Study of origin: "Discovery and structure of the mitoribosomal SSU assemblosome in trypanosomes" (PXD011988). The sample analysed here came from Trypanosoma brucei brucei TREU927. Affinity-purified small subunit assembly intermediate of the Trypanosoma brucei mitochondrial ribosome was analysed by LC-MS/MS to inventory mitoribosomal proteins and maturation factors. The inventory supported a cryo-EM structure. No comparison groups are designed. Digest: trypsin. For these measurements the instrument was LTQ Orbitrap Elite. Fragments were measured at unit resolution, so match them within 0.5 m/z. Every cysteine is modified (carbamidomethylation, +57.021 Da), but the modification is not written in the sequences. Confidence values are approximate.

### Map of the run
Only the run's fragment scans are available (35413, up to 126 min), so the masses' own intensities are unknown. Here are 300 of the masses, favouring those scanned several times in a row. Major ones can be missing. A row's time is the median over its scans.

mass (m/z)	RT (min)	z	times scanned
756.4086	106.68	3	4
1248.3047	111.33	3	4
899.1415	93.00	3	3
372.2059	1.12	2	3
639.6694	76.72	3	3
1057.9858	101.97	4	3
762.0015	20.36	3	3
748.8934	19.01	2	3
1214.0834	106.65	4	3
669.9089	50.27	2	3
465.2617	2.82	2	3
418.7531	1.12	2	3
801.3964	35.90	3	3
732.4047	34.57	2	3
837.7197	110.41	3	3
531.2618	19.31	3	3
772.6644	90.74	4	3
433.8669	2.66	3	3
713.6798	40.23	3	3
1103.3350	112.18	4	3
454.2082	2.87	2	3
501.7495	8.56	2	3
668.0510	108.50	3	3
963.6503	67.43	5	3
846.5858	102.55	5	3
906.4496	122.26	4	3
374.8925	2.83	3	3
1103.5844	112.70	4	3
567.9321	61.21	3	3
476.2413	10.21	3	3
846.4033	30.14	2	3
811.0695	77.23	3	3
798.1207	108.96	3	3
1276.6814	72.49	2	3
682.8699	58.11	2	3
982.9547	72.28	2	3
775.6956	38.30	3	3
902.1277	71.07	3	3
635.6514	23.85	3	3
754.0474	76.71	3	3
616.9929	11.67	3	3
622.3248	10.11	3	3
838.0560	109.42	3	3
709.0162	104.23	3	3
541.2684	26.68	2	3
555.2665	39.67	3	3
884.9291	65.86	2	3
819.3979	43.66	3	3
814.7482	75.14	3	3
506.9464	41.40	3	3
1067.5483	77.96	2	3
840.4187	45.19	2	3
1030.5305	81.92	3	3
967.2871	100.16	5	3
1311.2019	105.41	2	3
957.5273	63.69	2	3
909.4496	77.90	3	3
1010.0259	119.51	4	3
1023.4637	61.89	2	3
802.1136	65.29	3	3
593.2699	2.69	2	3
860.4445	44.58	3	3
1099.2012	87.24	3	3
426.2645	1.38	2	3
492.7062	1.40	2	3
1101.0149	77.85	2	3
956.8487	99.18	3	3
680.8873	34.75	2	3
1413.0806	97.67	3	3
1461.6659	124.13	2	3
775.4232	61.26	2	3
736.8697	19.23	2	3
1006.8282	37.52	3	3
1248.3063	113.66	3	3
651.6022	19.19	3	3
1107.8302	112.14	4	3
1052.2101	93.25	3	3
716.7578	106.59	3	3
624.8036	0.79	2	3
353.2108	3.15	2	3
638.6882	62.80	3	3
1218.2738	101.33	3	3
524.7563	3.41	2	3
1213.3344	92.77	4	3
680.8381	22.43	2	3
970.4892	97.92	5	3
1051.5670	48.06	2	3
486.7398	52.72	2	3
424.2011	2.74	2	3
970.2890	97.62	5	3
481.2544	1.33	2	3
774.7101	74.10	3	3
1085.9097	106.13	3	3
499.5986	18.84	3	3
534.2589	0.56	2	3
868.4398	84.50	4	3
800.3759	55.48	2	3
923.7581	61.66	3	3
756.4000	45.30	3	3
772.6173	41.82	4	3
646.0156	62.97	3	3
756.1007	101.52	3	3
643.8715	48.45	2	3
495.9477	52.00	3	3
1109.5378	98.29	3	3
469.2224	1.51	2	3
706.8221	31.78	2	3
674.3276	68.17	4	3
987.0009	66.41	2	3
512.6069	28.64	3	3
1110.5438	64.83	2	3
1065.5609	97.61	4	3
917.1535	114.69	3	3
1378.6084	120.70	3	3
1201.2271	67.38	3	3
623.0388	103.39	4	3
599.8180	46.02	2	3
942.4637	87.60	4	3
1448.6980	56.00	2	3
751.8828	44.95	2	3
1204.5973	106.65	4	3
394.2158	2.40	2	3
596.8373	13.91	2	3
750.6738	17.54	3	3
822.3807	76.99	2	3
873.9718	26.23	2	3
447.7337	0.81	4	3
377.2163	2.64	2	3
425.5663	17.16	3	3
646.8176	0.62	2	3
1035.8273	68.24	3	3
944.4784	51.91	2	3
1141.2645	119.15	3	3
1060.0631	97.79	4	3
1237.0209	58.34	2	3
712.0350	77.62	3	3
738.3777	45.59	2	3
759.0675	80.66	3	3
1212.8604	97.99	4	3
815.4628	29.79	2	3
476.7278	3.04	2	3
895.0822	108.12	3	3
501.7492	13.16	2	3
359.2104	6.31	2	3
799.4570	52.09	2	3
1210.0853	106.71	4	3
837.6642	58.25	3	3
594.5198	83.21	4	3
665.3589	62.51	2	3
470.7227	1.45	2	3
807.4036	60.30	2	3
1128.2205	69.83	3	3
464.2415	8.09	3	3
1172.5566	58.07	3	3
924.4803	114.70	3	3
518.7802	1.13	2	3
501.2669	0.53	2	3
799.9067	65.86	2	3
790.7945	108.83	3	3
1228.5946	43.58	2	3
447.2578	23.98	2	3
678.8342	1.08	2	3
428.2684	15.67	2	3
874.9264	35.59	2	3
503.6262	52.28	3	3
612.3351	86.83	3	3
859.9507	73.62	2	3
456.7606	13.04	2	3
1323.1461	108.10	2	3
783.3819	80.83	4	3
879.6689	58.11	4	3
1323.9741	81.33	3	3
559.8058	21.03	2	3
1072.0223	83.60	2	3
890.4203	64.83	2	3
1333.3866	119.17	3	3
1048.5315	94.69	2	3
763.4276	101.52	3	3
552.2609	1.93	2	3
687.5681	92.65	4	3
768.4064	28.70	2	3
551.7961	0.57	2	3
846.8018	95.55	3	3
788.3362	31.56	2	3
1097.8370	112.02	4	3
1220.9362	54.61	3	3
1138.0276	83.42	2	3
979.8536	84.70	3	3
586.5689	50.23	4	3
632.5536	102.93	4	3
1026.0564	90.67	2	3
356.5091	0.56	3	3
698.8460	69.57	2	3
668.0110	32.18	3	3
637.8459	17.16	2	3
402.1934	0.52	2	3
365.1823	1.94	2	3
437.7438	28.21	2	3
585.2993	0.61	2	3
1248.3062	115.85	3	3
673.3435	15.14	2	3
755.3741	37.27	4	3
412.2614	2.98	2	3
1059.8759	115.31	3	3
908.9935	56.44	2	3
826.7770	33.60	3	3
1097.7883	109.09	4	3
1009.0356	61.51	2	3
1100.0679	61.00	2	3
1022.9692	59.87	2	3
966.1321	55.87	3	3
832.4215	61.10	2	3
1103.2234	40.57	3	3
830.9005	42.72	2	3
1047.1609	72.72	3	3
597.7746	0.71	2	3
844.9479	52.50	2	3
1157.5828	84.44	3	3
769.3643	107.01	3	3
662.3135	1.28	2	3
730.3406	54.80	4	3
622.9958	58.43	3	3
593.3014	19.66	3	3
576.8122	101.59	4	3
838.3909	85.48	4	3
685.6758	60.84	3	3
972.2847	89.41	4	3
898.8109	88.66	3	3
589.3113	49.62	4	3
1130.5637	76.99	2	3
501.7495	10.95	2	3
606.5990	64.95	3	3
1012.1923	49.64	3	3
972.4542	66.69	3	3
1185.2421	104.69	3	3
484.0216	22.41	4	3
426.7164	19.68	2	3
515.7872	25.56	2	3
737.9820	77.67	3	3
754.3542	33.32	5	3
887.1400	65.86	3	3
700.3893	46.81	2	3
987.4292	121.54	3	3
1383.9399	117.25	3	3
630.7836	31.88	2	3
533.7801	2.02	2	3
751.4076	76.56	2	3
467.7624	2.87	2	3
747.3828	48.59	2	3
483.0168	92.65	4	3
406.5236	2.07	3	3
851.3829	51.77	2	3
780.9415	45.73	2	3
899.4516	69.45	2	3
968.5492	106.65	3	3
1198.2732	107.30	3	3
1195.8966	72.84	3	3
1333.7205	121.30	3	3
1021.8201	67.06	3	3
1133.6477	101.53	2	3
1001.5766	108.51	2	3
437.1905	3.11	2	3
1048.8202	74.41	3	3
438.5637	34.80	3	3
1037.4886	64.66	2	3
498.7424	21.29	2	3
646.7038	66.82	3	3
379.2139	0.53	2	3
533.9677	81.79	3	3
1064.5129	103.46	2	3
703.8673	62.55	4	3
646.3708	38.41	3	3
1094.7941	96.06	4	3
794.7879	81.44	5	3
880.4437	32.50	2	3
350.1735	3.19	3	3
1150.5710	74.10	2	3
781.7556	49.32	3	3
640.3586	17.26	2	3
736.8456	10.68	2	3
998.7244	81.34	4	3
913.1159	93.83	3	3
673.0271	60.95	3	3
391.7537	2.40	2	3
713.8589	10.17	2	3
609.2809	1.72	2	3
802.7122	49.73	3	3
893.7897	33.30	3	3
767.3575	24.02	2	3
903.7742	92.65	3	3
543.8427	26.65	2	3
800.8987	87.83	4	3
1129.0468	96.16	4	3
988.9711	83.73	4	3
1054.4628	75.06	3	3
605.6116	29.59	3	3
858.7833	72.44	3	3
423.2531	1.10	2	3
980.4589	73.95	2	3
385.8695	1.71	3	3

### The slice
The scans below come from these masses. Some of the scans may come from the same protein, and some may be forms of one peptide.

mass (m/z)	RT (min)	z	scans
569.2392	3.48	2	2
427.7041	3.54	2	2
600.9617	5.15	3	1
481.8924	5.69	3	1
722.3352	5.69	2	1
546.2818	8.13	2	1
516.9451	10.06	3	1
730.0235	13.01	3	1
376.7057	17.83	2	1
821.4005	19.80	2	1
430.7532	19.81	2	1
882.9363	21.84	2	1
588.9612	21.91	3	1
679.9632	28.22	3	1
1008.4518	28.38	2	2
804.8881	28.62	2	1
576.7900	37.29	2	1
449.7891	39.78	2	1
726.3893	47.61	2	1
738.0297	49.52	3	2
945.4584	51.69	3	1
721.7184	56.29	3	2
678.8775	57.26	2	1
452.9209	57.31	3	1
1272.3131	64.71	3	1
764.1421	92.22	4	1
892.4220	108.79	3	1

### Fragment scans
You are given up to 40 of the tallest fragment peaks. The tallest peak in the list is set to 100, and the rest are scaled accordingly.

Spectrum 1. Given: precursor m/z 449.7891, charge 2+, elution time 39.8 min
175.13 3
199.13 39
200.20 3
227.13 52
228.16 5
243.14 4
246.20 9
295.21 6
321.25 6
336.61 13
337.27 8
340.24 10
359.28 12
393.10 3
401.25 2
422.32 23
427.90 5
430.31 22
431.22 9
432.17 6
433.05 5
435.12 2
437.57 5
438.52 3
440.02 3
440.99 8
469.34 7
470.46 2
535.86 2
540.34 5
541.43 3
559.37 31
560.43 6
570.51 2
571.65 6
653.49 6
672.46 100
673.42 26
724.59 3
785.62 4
Peptide matches:
  LLLEALAR	very likely
  IIIEAIAR	long shot
Source protein: CCHC-type domain-containing protein (28H13.350, Q586W3)
Peak assignments, taking the likeliest candidate: 672.46 = y6, 227.13 = b2, 199.13 = a2, 559.37 = y5, 673.42 = y6 13C, 430.31 = y4, 336.61 = y6^2, 359.28 = y3, 340.24 = b3, 246.20 = y2, 431.22 = y4 13C, 440.99 = precursor-18^2, 469.34 = b4, 653.49 = b6, 560.43 = y5 13C, 540.34 = b5, 785.62 = y7, 175.13 = y1, 724.59 = b7, 470.46 = b4 13C

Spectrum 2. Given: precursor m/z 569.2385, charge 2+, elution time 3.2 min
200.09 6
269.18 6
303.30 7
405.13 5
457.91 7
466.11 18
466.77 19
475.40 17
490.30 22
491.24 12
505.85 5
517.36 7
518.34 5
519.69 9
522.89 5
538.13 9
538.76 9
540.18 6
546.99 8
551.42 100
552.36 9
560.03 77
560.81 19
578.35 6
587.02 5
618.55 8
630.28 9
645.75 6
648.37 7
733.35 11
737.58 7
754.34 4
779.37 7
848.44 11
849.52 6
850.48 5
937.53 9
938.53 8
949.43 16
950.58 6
Peptide matches:
  TSTDDQPMDK	near certain
Source protein: Uncharacterized protein (Tb05.26K5.220, Q57ZW9)
Peak assignments: 560.03 = precursor-18^2, 490.30 = y4, 475.40 = y8^2, 949.43 = y8, 848.44 = y7, 733.35 = y6, 630.28 = b6-18, 648.37 = b6, 849.52 = y7 13C, 950.58 = y8 13C, 405.13 = b4

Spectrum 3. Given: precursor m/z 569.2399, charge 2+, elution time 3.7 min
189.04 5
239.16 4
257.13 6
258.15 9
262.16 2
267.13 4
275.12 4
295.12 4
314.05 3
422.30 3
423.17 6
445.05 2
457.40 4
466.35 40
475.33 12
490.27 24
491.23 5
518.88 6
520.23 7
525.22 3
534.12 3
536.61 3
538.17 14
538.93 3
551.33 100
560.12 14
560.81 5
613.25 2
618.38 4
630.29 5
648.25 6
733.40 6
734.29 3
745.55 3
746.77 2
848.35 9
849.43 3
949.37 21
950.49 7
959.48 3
Same precursor as scan 2. Recurring here: scan 2's b6, y4, y6, y7, y8 and y8^2.
Peptide matches:
  TSTDDQPMDK	near certain
Source protein: Uncharacterized protein (Tb05.26K5.220, Q57ZW9)
Peak assignments: 466.35 = y8-18^2, 490.27 = y4, 949.37 = y8, 560.12 = precursor-18^2, 475.33 = y8^2, 848.35 = y7, 520.23 = b5, 950.49 = y8 13C, 648.25 = b6, 733.40 = y6, 518.88 = y9^2, 630.29 = b6-18, 189.04 = b2, 491.23 = y4 13C, 618.38 = y5, 849.43 = y7 13C, 734.29 = y6 13C

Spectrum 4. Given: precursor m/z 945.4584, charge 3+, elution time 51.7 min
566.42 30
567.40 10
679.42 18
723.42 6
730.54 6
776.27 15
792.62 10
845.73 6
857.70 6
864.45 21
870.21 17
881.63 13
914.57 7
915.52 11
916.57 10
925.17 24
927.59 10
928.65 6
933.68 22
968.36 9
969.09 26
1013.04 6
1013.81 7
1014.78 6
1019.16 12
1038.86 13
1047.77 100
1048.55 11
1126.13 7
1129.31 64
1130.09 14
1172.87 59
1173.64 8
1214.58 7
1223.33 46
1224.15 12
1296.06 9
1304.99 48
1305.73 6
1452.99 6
Peptide matches:
  LLYTSYGTSSDCETYSTLLLPQHGK	near certain
Source protein: CCHC-type domain-containing protein (28H13.350, Q586W3)
Peak assignments: 1047.77 = y19^2, 1129.31 = y20^2, 1172.87 = y21^2, 1304.99 = y23^2, 1223.33 = y22^2, 566.42 = y5, 925.17 = y16^2, 679.42 = y6 or y12^2, 870.21 = y23^3, 881.63 = y15^2, 1019.16 = y18^2, 792.62 = y7, 567.40 = y5 13C, 1126.13 = b20-18^2, 723.42 = b6-18, 1013.04 = b18-18^2, 730.54 = b13-18^2

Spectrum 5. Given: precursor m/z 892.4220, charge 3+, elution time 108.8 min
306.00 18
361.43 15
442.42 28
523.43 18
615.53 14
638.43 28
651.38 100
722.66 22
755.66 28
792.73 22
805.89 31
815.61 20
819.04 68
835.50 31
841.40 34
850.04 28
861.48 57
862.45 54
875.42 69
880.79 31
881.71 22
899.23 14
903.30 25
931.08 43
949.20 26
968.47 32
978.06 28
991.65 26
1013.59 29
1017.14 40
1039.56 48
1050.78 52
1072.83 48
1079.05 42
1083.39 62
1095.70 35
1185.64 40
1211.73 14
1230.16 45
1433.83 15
Peptide matches: unassigned

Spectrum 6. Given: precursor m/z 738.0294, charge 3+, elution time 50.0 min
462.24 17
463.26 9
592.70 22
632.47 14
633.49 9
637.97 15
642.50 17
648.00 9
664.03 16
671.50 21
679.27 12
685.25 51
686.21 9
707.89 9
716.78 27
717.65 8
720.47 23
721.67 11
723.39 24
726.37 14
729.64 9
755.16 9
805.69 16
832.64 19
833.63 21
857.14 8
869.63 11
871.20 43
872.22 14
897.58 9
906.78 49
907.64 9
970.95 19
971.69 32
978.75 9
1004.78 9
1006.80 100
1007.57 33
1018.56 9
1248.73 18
Peptide matches:
  SLAEAMTNVTQELHCVPPSK	very likely
Source protein: CCHC-type domain-containing protein (28H13.350, Q586W3)
Peak assignments: 1006.80 = y18^2, 906.78 = y16^2, 871.20 = y15^2, 671.50 = y18^3, 970.95 = y17^2, 805.69 = y14^2, 1018.56 = b10, 755.16 = y13^2

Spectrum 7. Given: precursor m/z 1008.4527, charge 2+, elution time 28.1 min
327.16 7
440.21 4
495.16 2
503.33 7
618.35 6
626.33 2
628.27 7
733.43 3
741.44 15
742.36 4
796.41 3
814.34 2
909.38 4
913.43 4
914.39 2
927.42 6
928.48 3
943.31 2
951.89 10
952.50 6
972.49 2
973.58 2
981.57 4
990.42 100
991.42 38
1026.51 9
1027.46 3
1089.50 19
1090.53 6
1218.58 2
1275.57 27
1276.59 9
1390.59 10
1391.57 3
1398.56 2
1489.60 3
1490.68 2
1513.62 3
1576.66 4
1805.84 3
Peptide matches:
  LPGGDSVDGEVPCDDQTVR	near certain
Source protein: CCHC-type domain-containing protein (28H13.350, Q586W3)
Peak assignments: 990.42 = y8, 991.42 = y8 13C, 1275.57 = y11, 1089.50 = y9, 741.44 = b8, 951.89 = y18^2, 1390.59 = y12, 1276.59 = y11 13C, 1026.51 = b11, 503.33 = y4, 618.35 = y5, 927.42 = b10, 1090.53 = y9 13C, 909.38 = b10-18, 1576.66 = y14, 742.36 = b8 13C, 440.21 = b5, 1513.62 = b15, 1391.57 = y12 13C, 1027.46 = b11 13C, 1489.60 = y13, 928.48 = b10 13C, 1805.84 = y17, 733.43 = y6, 1398.56 = b14, 626.33 = b7, 1490.68 = y13 13C, 972.49 = y8-18, 1218.58 = y10

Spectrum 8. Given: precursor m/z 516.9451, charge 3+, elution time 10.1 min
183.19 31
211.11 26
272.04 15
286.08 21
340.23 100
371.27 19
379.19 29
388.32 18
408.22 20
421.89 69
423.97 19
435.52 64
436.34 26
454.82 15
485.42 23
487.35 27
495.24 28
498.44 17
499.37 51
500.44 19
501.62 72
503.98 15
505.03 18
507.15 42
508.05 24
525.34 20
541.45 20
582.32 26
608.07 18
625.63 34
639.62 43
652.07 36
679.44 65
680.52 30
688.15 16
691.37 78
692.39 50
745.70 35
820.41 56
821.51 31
Peptide matches:
  RREEEGLPGGPVPR	near certain
Source protein: Uncharacterized protein (Tb05.26K5.220, Q57ZW9)
Peak assignments: 340.23 = y7^2, 679.44 = y7, 435.52 = b7^2, 639.62 = b12^2, 680.52 = y7 13C, 379.19 = b6^2, 582.32 = y6, 286.08 = b4^2, 541.45 = b10^2, 525.34 = y5, 371.27 = y3, 688.15 = b13^2 or y13-18^2, 503.98 = b9-18^2, 272.04 = y2

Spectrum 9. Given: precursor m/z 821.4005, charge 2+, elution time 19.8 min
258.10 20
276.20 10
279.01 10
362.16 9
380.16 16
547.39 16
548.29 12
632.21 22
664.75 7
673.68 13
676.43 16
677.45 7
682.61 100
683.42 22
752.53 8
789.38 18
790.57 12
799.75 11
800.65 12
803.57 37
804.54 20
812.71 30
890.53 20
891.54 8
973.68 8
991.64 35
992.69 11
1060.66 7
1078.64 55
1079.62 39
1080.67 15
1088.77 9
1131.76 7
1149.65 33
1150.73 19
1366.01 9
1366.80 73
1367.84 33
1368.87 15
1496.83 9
Peptide matches:
  YDTLASTTLERDEK	near certain
Source protein: Uncharacterized protein (Tb05.26K5.220, Q57ZW9)
Peak assignments: 682.61 = y12^2, 1366.80 = b12, 1078.64 = y9, 1079.62 = y9 13C, 991.64 = y8, 1367.84 = b12 13C, 1149.65 = y10, 812.71 = precursor-18^2, 632.21 = y11^2, 890.53 = y7, 1150.73 = y10 13C, 789.38 = y6, 547.39 = y4, 676.43 = y5, 380.16 = b3, 673.68 = y12-18^2, 790.57 = y6 13C, 992.69 = y8 13C, 276.20 = y2, 362.16 = b3-18, 752.53 = b7, 891.54 = y7 13C, 973.68 = y8-18, 1060.66 = y9-18, 677.45 = y5 13C, 1131.76 = y10-18

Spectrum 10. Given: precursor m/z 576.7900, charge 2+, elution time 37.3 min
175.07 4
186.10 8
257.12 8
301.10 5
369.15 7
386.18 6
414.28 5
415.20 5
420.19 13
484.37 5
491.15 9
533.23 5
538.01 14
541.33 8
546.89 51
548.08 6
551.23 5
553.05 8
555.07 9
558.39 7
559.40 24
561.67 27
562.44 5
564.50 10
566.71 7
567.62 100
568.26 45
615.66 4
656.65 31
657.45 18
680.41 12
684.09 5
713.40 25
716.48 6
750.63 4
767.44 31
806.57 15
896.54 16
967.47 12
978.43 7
Peptide matches:
  ANAESLFCIK	near certain
Source protein: CCHC-type domain-containing protein (28H13.350, Q586W3)
Peak assignments: 567.62 = precursor-18^2, 767.44 = y6, 896.54 = y7, 420.19 = y3, 680.41 = y5, 967.47 = y8, 186.10 = b2, 541.33 = y9^2, 257.12 = b3, 369.15 = b4-17, 978.43 = a9, 558.39 = a6, 716.48 = b7-17, 386.18 = b4, 484.37 = y8^2

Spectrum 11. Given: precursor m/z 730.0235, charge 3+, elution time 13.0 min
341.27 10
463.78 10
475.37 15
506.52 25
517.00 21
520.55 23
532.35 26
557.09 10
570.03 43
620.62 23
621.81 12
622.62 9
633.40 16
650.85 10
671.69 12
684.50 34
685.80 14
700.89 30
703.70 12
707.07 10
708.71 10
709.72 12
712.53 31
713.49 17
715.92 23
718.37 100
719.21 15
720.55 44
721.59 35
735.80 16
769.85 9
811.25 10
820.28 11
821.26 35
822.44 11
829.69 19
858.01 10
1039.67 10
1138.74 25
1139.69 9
Peptide matches:
  SAEAAERNPIVTQTSTGDNAR	near certain
Source protein: Uncharacterized protein (Tb05.26K5.220, Q57ZW9)
Peak assignments: 720.55 = y7, 570.03 = b11^2, 684.50 = b13^2, 532.35 = y5, 1138.74 = b11, 520.55 = b10^2, 620.62 = b12^2, 517.00 = y10-18^2, 633.40 = y6, 475.37 = y4, 463.78 = b9^2, 1039.67 = b10, 341.27 = b4-18, 1139.69 = b11 13C

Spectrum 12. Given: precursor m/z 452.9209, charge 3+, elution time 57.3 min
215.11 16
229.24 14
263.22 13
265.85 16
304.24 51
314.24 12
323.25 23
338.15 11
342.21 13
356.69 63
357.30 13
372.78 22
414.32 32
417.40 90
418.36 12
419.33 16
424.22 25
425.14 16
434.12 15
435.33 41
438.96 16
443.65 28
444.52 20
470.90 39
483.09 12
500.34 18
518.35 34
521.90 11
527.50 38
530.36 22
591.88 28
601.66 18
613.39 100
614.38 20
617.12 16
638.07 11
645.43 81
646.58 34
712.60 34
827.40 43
Peptide matches:
  RLDDLVDLLER	near certain
Source protein: Uncharacterized protein (Tb05.26K5.220, Q57ZW9)
Peak assignments: 613.39 = b5, 417.40 = y3, 645.43 = y5, 356.69 = b6^2, 304.24 = y2, 827.40 = b7, 470.90 = b8^2, 527.50 = b9^2, 518.35 = b9-18^2, 646.58 = y5 13C, 712.60 = b6, 414.32 = b7^2, 591.88 = b10^2 or y10-18^2, 323.25 = y5^2, 530.36 = y4, 372.78 = y6^2, 614.38 = b5 13C, 500.34 = b4, 265.85 = y4^2, 418.36 = y3 13C

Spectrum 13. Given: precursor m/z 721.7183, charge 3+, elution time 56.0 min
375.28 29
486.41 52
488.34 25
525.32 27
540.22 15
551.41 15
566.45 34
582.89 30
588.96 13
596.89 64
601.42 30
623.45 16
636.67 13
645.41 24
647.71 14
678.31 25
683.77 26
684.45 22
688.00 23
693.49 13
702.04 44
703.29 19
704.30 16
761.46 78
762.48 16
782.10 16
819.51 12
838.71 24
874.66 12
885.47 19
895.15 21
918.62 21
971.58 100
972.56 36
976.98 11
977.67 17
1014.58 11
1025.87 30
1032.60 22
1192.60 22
Peptide matches:
  IPEGLHTAVNCPICLLSLR	near certain
Source protein: CCHC-type domain-containing protein (28H13.350, Q586W3)
Peak assignments: 971.58 = y8, 761.46 = y6, 596.89 = b11^2, 486.41 = y8^2, 702.04 = b13^2, 972.56 = y8 13C, 566.45 = y9^2, 1025.87 = y18^2, 601.42 = y5, 375.28 = y3, 488.34 = y4, 838.71 = b15^2, 645.41 = b12^2, 1192.60 = b11, 1032.60 = b10, 895.15 = b16^2, 918.62 = b9, 762.48 = y6 13C, 623.45 = y10^2, 782.10 = b14^2, 874.66 = y7, 819.51 = b8, 976.98 = y17^2, 1014.58 = b10-18

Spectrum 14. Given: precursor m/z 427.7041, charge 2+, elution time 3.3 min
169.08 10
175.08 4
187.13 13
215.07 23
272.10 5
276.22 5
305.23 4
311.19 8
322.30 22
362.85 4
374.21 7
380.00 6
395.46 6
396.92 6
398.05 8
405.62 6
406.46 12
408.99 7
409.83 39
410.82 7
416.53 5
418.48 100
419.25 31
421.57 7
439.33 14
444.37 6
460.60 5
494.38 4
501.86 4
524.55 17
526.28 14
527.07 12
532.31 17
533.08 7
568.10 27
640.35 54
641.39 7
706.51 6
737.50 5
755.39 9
Peptide matches:
  VDGGSYTR	near certain
Source protein: CCHC-type domain-containing protein (28H13.350, Q586W3)
Peak assignments: 418.48 = precursor-18^2, 640.35 = y6, 215.07 = b2, 526.28 = y4, 439.33 = y3, 187.13 = a2, 755.39 = y7, 311.19 = b4-18, 641.39 = y6 13C, 276.22 = y2, 272.10 = b3, 175.08 = y1

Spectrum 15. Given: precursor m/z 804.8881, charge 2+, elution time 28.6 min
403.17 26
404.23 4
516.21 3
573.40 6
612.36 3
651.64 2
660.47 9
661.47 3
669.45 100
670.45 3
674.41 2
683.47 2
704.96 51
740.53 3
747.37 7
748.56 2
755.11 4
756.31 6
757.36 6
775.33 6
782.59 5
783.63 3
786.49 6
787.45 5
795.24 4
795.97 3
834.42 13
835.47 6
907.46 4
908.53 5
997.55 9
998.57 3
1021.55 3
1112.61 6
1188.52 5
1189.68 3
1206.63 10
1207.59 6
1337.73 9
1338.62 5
Peptide matches:
  VTAPQDYSSSGLPMR	near certain
Source protein: CCHC-type domain-containing protein (28H13.350, Q586W3)
Peak assignments: 669.45 = y12^2, 704.96 = y13^2, 403.17 = y3, 834.42 = y8, 1206.63 = b12, 997.55 = y9, 1337.73 = y12, 660.47 = y6, 573.40 = y5, 775.33 = b7, 1112.61 = y10, 835.47 = y8 13C, 1207.59 = b12 13C, 1188.52 = b12-18, 1338.62 = y12 13C, 404.23 = y3 13C, 516.21 = y4, 795.97 = precursor-18^2, 661.47 = y6 13C, 998.57 = y9 13C, 612.36 = b6

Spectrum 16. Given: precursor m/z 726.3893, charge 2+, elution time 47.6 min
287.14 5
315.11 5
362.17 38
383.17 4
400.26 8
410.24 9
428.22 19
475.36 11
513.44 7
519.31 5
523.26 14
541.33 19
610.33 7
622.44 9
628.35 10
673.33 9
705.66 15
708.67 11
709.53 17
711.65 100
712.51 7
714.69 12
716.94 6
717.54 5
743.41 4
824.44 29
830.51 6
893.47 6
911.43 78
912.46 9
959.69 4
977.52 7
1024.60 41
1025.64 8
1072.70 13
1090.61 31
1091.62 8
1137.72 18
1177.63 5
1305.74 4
Peptide matches:
  GSAVLLSDSFLSQK	near certain
Source protein: CCHC-type domain-containing protein (28H13.350, Q586W3)
Peak assignments: 911.43 = y8, 1024.60 = y9, 362.17 = y3, 1090.61 = b11, 824.44 = y7, 541.33 = b6, 428.22 = b5, 1137.72 = y10, 709.53 = y6, 523.26 = b6-18, 1072.70 = b11-18, 475.36 = y4, 628.35 = b7, 622.44 = y5, 912.46 = y8 13C, 410.24 = b5-18, 1025.64 = y9 13C, 1091.62 = b11 13C, 400.26 = a5, 977.52 = b10, 610.33 = b7-18, 513.44 = a6, 830.51 = b9, 893.47 = y8-18, 315.11 = b4, 1177.63 = b12, 287.14 = a4, 717.54 = precursor-18^2, 1305.74 = b13, 743.41 = b8

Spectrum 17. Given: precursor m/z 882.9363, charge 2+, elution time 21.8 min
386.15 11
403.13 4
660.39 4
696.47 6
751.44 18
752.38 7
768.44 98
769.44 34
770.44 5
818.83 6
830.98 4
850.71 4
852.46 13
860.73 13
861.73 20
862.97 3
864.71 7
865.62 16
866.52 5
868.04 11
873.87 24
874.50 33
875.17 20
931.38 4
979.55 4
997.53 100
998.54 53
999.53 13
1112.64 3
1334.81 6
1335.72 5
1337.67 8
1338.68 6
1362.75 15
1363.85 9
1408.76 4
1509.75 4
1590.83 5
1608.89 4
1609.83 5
Relative to scan 15, the neutral mass is about 156.10 Da heavier. Shared peaks include scan 15's y3, y6, y9, y10 and y12. Shifted by that mass: that scan's b6 to 768.44 (b7 here), b7 to 931.38 (b8 here), b12 to 1362.75 (b13 here).
Peptide matches:
  RVTAPQDYSSSGLPMR	near certain
Source protein: CCHC-type domain-containing protein (28H13.350, Q586W3)
Peak assignments: 997.53 = y9, 768.44 = b7, 998.54 = y9 13C, 769.44 = b7 13C, 873.87 = precursor-18^2, 751.44 = b7-17, 1362.75 = b13, 386.15 = y3-17, 1363.85 = b13 13C, 1337.67 = y12, 752.38 = b7-17 13C, 1334.81 = a13, 1338.68 = y12 13C, 1609.83 = y15 13C, 979.55 = y9-18, 1408.76 = y13, 403.13 = y3, 931.38 = b8, 1608.89 = y15, 660.39 = y6, 1509.75 = y14, 1112.64 = y10

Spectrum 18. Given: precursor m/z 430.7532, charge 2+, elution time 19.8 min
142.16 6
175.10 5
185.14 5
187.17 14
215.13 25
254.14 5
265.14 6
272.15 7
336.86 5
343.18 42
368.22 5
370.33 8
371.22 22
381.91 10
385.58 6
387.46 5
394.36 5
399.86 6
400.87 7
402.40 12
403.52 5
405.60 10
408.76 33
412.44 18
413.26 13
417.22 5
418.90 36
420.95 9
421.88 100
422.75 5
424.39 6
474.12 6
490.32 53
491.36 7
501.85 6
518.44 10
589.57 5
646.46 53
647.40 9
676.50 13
Peptide matches:
  LTGVFAPR	very likely
Peak assignments: 421.88 = precursor-18^2, 646.46 = y6, 490.32 = y4, 343.18 = y3, 215.13 = b2, 371.22 = b4, 187.17 = a2, 647.40 = y6 13C, 491.36 = y4 13C, 175.10 = y1

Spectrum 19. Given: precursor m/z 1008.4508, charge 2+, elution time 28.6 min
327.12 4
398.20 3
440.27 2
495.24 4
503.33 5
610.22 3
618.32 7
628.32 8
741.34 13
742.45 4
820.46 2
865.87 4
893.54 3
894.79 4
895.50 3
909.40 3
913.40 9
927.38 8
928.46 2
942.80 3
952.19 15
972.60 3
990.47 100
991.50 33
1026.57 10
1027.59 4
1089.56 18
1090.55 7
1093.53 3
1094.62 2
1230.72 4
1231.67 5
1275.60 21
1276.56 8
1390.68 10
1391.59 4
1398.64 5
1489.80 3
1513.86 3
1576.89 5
Same precursor as scan 7. The peaks in common include scan 7's y4, y5, y8, y9, y11, y12, y13 and y18^2.
Peptide matches:
  LPGGDSVDGEVPCDDQTVR	near certain
Source protein: CCHC-type domain-containing protein (28H13.350, Q586W3)
Peak assignments: 990.47 = y8, 991.50 = y8 13C, 1275.60 = y11, 1089.56 = y9, 952.19 = y18^2, 741.34 = b8, 1026.57 = b11, 1390.68 = y12, 1276.56 = y11 13C, 927.38 = b10, 618.32 = y5, 1090.55 = y9 13C, 503.33 = y4, 1398.64 = b14, 742.45 = b8 13C, 1027.59 = b11 13C, 1391.59 = y12 13C, 865.87 = y16-18^2, 909.40 = b10-18, 893.54 = y7, 1489.80 = y13, 972.60 = y8-18, 440.27 = b5, 928.46 = b10 13C

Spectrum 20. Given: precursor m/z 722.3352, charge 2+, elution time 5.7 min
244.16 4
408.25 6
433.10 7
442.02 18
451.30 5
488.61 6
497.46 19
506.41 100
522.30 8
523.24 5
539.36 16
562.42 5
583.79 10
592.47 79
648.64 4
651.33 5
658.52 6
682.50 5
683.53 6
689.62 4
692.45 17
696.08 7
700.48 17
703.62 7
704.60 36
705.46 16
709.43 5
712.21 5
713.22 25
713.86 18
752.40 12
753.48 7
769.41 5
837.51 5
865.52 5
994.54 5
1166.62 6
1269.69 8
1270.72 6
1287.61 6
Peptide matches:
  MEGDELTEAHRR	near certain
Source protein: CCHC-type domain-containing protein (28H13.350, Q586W3)
Peak assignments: 506.41 = y8^2, 592.47 = y10^2, 713.22 = precursor-18^2, 497.46 = y8-18^2, 442.02 = y7^2, 539.36 = y4, 752.40 = y6-17, 522.30 = y4-17, 1269.69 = b11, 433.10 = b4, 1166.62 = y10-17, 1270.72 = b11 13C, 562.42 = b5, 994.54 = y8-17, 651.33 = y5-17, 865.52 = y7-17, 451.30 = y3-17, 769.41 = y6

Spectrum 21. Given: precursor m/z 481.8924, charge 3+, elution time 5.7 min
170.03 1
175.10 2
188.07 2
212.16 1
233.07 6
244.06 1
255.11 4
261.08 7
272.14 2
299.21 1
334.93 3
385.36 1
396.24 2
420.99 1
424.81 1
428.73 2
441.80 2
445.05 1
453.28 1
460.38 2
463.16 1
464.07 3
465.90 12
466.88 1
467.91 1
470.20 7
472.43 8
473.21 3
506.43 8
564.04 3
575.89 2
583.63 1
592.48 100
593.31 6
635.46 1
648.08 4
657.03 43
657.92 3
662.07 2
The same neutral mass as scan 20, in a different charge state and at about the same time. Shared peaks include that scan's y7^2, y8^2 and y10^2.
Peptide matches:
  MEGDELTEAHRR	near certain
Source protein: CCHC-type domain-containing protein (28H13.350, Q586W3)
Peak assignments: 592.48 = y10^2, 657.03 = y11^2, 506.43 = y8^2, 261.08 = b2, 233.07 = a2, 564.04 = y9^2, 334.93 = y5^2, 441.80 = y7^2

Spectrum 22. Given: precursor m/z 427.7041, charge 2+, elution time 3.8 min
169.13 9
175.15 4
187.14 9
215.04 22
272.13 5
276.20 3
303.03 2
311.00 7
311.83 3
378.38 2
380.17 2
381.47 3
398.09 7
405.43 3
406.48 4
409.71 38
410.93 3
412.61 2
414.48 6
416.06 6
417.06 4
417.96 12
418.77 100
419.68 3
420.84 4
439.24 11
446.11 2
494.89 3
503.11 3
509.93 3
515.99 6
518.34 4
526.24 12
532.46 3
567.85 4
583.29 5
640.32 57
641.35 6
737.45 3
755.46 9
Same precursor as scan 14. The peaks in common include that scan's b2, b3, y1, y2, y3, y4, y6 and y7.
Peptide matches:
  VDGGSYTR	near certain
Source protein: CCHC-type domain-containing protein (28H13.350, Q586W3)
Peak assignments: 418.77 = precursor-18^2, 640.32 = y6, 215.04 = b2, 526.24 = y4, 439.24 = y3, 755.46 = y7, 187.14 = a2, 398.09 = b5-18, 641.35 = y6 13C, 583.29 = y5, 272.13 = b3, 175.15 = y1, 276.20 = y2

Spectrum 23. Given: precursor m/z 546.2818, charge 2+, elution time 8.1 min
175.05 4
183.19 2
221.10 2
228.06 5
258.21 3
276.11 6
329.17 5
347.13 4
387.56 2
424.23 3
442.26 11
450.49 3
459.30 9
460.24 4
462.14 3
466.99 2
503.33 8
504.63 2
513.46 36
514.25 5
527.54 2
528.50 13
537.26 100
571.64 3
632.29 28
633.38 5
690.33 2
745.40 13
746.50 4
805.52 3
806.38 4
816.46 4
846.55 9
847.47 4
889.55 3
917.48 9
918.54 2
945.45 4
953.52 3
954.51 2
Peptide matches:
  SSATIEQVEK	near certain
Source protein: Uncharacterized protein (Tb05.26K5.220, Q57ZW9)
Peak assignments: 537.26 = precursor-18^2, 632.29 = y5, 745.40 = y6, 442.26 = b5-18, 917.48 = y8, 459.30 = y8^2, 846.55 = y7, 503.33 = y4, 276.11 = y2, 633.38 = y5 13C, 228.06 = b3-18, 329.17 = b4-18, 945.45 = b9, 460.24 = b5, 746.50 = y6 13C, 847.47 = y7 13C, 347.13 = b4, 816.46 = b8, 175.05 = b2, 258.21 = y2-18, 918.54 = y8 13C

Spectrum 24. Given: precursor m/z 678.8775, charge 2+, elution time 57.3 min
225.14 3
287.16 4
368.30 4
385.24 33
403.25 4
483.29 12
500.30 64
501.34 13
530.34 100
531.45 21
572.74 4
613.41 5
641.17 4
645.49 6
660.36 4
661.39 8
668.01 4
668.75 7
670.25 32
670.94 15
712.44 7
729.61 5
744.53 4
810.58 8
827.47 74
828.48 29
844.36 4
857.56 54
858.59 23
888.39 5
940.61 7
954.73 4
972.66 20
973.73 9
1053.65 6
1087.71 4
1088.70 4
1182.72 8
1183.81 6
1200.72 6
Same neutral mass as scan 12, in a different charge state and at about the same time. The peaks in common include that scan's b4, b5, b6, b7, y4 and y5.
Peptide matches:
  RLDDLVDLLER	near certain
Source protein: Uncharacterized protein (Tb05.26K5.220, Q57ZW9)
Peak assignments: 530.34 = y4, 827.47 = b7, 500.30 = b4, 857.56 = y7, 385.24 = b3, 670.25 = precursor-18^2, 828.48 = b7 13C, 858.59 = y7 13C, 531.45 = y4 13C, 972.66 = y8, 501.34 = b4 13C, 483.29 = b4-17, 973.73 = y8 13C, 810.58 = b7-17, 940.61 = b8, 712.44 = b6, 645.49 = y5, 1053.65 = b9, 1200.72 = y10, 613.41 = b5, 287.16 = y2-17, 1087.71 = y9, 744.53 = y6, 368.30 = b3-17

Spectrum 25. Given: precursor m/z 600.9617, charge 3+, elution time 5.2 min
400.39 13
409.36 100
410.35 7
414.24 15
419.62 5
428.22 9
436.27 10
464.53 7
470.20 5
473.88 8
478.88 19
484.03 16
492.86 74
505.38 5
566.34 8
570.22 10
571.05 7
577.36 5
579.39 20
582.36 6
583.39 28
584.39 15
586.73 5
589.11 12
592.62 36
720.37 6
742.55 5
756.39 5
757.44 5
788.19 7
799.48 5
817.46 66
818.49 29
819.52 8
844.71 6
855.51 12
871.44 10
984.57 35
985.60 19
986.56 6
Peptide matches:
  INQRDEVEPSQTEQK	near certain
Source protein: Uncharacterized protein (Tb05.26K5.220, Q57ZW9)
Peak assignments: 409.36 = y7^2, 492.86 = b8^2, 817.46 = y7, 984.57 = b8, 818.49 = y7 13C, 985.60 = b8 13C, 484.03 = b8-18^2, 400.39 = y7-18^2, 855.51 = b7, 428.22 = b7^2, 473.88 = y8^2, 720.37 = y6, 844.71 = y14^2, 505.38 = y4, 799.48 = y7-18, 756.39 = b6

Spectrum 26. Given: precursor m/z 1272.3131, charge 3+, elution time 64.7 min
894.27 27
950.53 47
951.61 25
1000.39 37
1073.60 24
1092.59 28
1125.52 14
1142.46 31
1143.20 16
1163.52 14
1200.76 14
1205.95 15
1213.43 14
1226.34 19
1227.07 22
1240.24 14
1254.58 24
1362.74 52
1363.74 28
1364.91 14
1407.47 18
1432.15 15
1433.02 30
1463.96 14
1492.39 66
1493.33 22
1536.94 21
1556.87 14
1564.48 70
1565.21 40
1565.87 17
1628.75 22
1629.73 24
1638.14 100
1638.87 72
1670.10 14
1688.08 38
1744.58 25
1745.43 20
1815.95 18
Peptide matches:
  VVQLVFGSGLECAAVHFPDSAHEPTVDGVQHLLQR at M+2	likely
  VVQ[Deamidated]LVFGSGLECAAVHFPDSAHEPTVDGVQHLLQR at M+1	long shot
Source protein: CCHC-type domain-containing protein (28H13.350, Q586W3)
Peak assignments, taking the likeliest candidate: 1638.14 = y30^2, 1564.48 = y29^2, 1492.39 = y27^2, 1362.74 = y12, 950.53 = y8, 1565.21 = b30-18^2, 1000.39 = b10 or y18^2, 1142.46 = y20^2, 1363.74 = y12 13C, 1073.60 = y19^2, 1629.73 = y14 13C, 1227.07 = y22^2, 1628.75 = y14, 1226.34 = b23^2, 1407.47 = y25^2, 1205.95 = y33^3, 1432.15 = b27^2, 1463.96 = y26^2, 1125.52 = y31^3

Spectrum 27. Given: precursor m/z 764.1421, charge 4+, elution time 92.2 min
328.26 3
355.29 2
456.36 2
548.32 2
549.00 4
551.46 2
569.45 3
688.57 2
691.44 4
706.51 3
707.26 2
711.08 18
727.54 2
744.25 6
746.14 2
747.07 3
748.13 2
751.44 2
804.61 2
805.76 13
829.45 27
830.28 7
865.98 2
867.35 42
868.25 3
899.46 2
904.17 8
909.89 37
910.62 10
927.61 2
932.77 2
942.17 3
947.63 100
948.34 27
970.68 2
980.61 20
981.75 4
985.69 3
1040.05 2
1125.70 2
Peptide matches: no confident match

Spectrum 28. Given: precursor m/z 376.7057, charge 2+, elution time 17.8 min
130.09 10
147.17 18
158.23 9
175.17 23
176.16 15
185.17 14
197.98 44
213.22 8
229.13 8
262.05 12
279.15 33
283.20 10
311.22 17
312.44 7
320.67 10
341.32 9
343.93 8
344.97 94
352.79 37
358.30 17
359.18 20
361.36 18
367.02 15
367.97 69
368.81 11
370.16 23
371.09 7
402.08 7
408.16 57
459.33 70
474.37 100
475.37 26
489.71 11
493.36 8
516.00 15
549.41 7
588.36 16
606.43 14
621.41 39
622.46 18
Peptide matches: no reliable match

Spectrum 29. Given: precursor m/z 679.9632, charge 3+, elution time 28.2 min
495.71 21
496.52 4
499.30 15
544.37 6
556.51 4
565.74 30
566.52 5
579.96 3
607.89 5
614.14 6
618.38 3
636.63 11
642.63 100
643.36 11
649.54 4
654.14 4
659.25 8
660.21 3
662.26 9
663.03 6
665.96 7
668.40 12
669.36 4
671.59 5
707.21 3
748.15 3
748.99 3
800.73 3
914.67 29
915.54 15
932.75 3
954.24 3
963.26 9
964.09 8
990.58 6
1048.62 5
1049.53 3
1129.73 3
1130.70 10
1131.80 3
Peptide matches: no peptide assigned

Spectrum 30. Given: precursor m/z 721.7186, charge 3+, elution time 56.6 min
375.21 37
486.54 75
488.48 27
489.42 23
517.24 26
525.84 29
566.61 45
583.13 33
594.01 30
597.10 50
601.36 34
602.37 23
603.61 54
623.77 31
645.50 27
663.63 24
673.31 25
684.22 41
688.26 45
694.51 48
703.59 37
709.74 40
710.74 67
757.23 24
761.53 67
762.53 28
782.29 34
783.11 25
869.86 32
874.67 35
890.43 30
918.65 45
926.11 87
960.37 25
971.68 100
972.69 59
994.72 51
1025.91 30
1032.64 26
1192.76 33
Same precursor as scan 13. Recurring here: that scan's y5, y6, y7, y8, y8^2, y9^2, y10^2 and y18^2.
Peptide matches:
  IPEGLHTAVNCPICLLSLR	near certain
Source protein: CCHC-type domain-containing protein (28H13.350, Q586W3)
Peak assignments: 971.68 = y8, 486.54 = y8^2, 761.53 = y6, 972.69 = y8 13C, 597.10 = b11^2, 918.65 = b9, 566.61 = y9^2, 684.22 = y18^3, 375.21 = y3, 874.67 = y7, 782.29 = b14^2, 601.36 = y5, 1192.76 = b11, 623.77 = y10^2, 1025.91 = y18^2, 762.53 = y6 13C, 488.48 = y4, 645.50 = b12^2, 517.24 = b10^2, 1032.64 = b10, 673.31 = y11^2

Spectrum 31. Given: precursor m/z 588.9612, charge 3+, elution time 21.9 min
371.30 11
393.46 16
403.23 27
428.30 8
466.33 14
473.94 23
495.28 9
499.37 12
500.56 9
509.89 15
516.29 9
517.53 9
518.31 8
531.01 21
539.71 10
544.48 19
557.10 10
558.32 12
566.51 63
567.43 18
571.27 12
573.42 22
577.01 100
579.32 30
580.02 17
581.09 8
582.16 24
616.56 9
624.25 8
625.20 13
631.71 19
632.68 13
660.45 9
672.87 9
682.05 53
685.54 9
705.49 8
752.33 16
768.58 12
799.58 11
The same neutral mass as scan 17, at another charge and at about the same time. Shared peaks include that scan's b7, y3 and y6.
Peptide matches:
  RVTAPQDYSSSGLPMR	near certain
Source protein: CCHC-type domain-containing protein (28H13.350, Q586W3)
Peak assignments: 682.05 = b13^2, 403.23 = y3, 573.42 = y5, 509.89 = b9^2, 466.33 = b8^2, 768.58 = b7, 499.37 = y9^2 or y4-17, 557.10 = y10^2, 660.45 = y6, 516.29 = y4, 428.30 = b4

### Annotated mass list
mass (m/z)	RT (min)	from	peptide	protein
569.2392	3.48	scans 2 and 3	TSTDDQPMDK	Tb05.26K5.220
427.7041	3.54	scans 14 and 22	VDGGSYTR	28H13.350
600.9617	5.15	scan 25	INQRDEVEPSQTEQK	Tb05.26K5.220
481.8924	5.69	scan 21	MEGDELTEAHRR	28H13.350
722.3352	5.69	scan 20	MEGDELTEAHRR	28H13.350
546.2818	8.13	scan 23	SSATIEQVEK	Tb05.26K5.220
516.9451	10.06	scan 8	RREEEGLPGGPVPR	Tb05.26K5.220
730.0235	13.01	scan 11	SAEAAERNPIVTQTSTGDNAR	Tb05.26K5.220
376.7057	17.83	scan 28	no label	-
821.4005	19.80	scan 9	YDTLASTTLERDEK	Tb05.26K5.220
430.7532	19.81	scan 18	LTGVFAPR	-
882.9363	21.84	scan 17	RVTAPQDYSSSGLPMR	28H13.350
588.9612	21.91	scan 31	RVTAPQDYSSSGLPMR	28H13.350
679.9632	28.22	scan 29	no label	-
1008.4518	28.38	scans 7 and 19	LPGGDSVDGEVPCDDQTVR	28H13.350
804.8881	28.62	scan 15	VTAPQDYSSSGLPMR	28H13.350
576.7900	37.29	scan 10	ANAESLFCIK	28H13.350
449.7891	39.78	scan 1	LLLEALAR	28H13.350
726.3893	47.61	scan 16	GSAVLLSDSFLSQK	28H13.350
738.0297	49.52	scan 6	SLAEAMTNVTQELHCVPPSK	28H13.350
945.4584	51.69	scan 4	LLYTSYGTSSDCETYSTLLLPQHGK	28H13.350
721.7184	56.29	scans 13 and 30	IPEGLHTAVNCPICLLSLR	28H13.350
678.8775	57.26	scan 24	RLDDLVDLLER	Tb05.26K5.220
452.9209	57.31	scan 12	RLDDLVDLLER	Tb05.26K5.220
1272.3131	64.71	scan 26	VVQLVFGSGLECAAVHFPDSAHEPTVDGVQHLLQR at M+2 (uncertain)	28H13.350
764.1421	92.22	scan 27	no label	-
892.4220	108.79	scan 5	no label	-

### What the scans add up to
- Scans 1, 4, 6, 7, 10, 13, 14, 15, 16, 17, 19, 20, 21, 22, 26, 30 and 31: 12 peptides of CCHC-type domain-containing protein (28H13.350, Q586W3). These scans cover residues 415-434, 498-560, 566-590, 758-776, 784-793, 807-825, 837-852 and 877-890 of its 892 residues.
- Scans 2, 3, 8, 9, 11, 12, 23, 24 and 25: 7 peptides of Uncharacterized protein (Tb05.26K5.220, Q57ZW9). These scans cover residues 66-75, 90-99, 159-172, 195-208, 225-235, 317-337 and 351-365 of its 370 residues.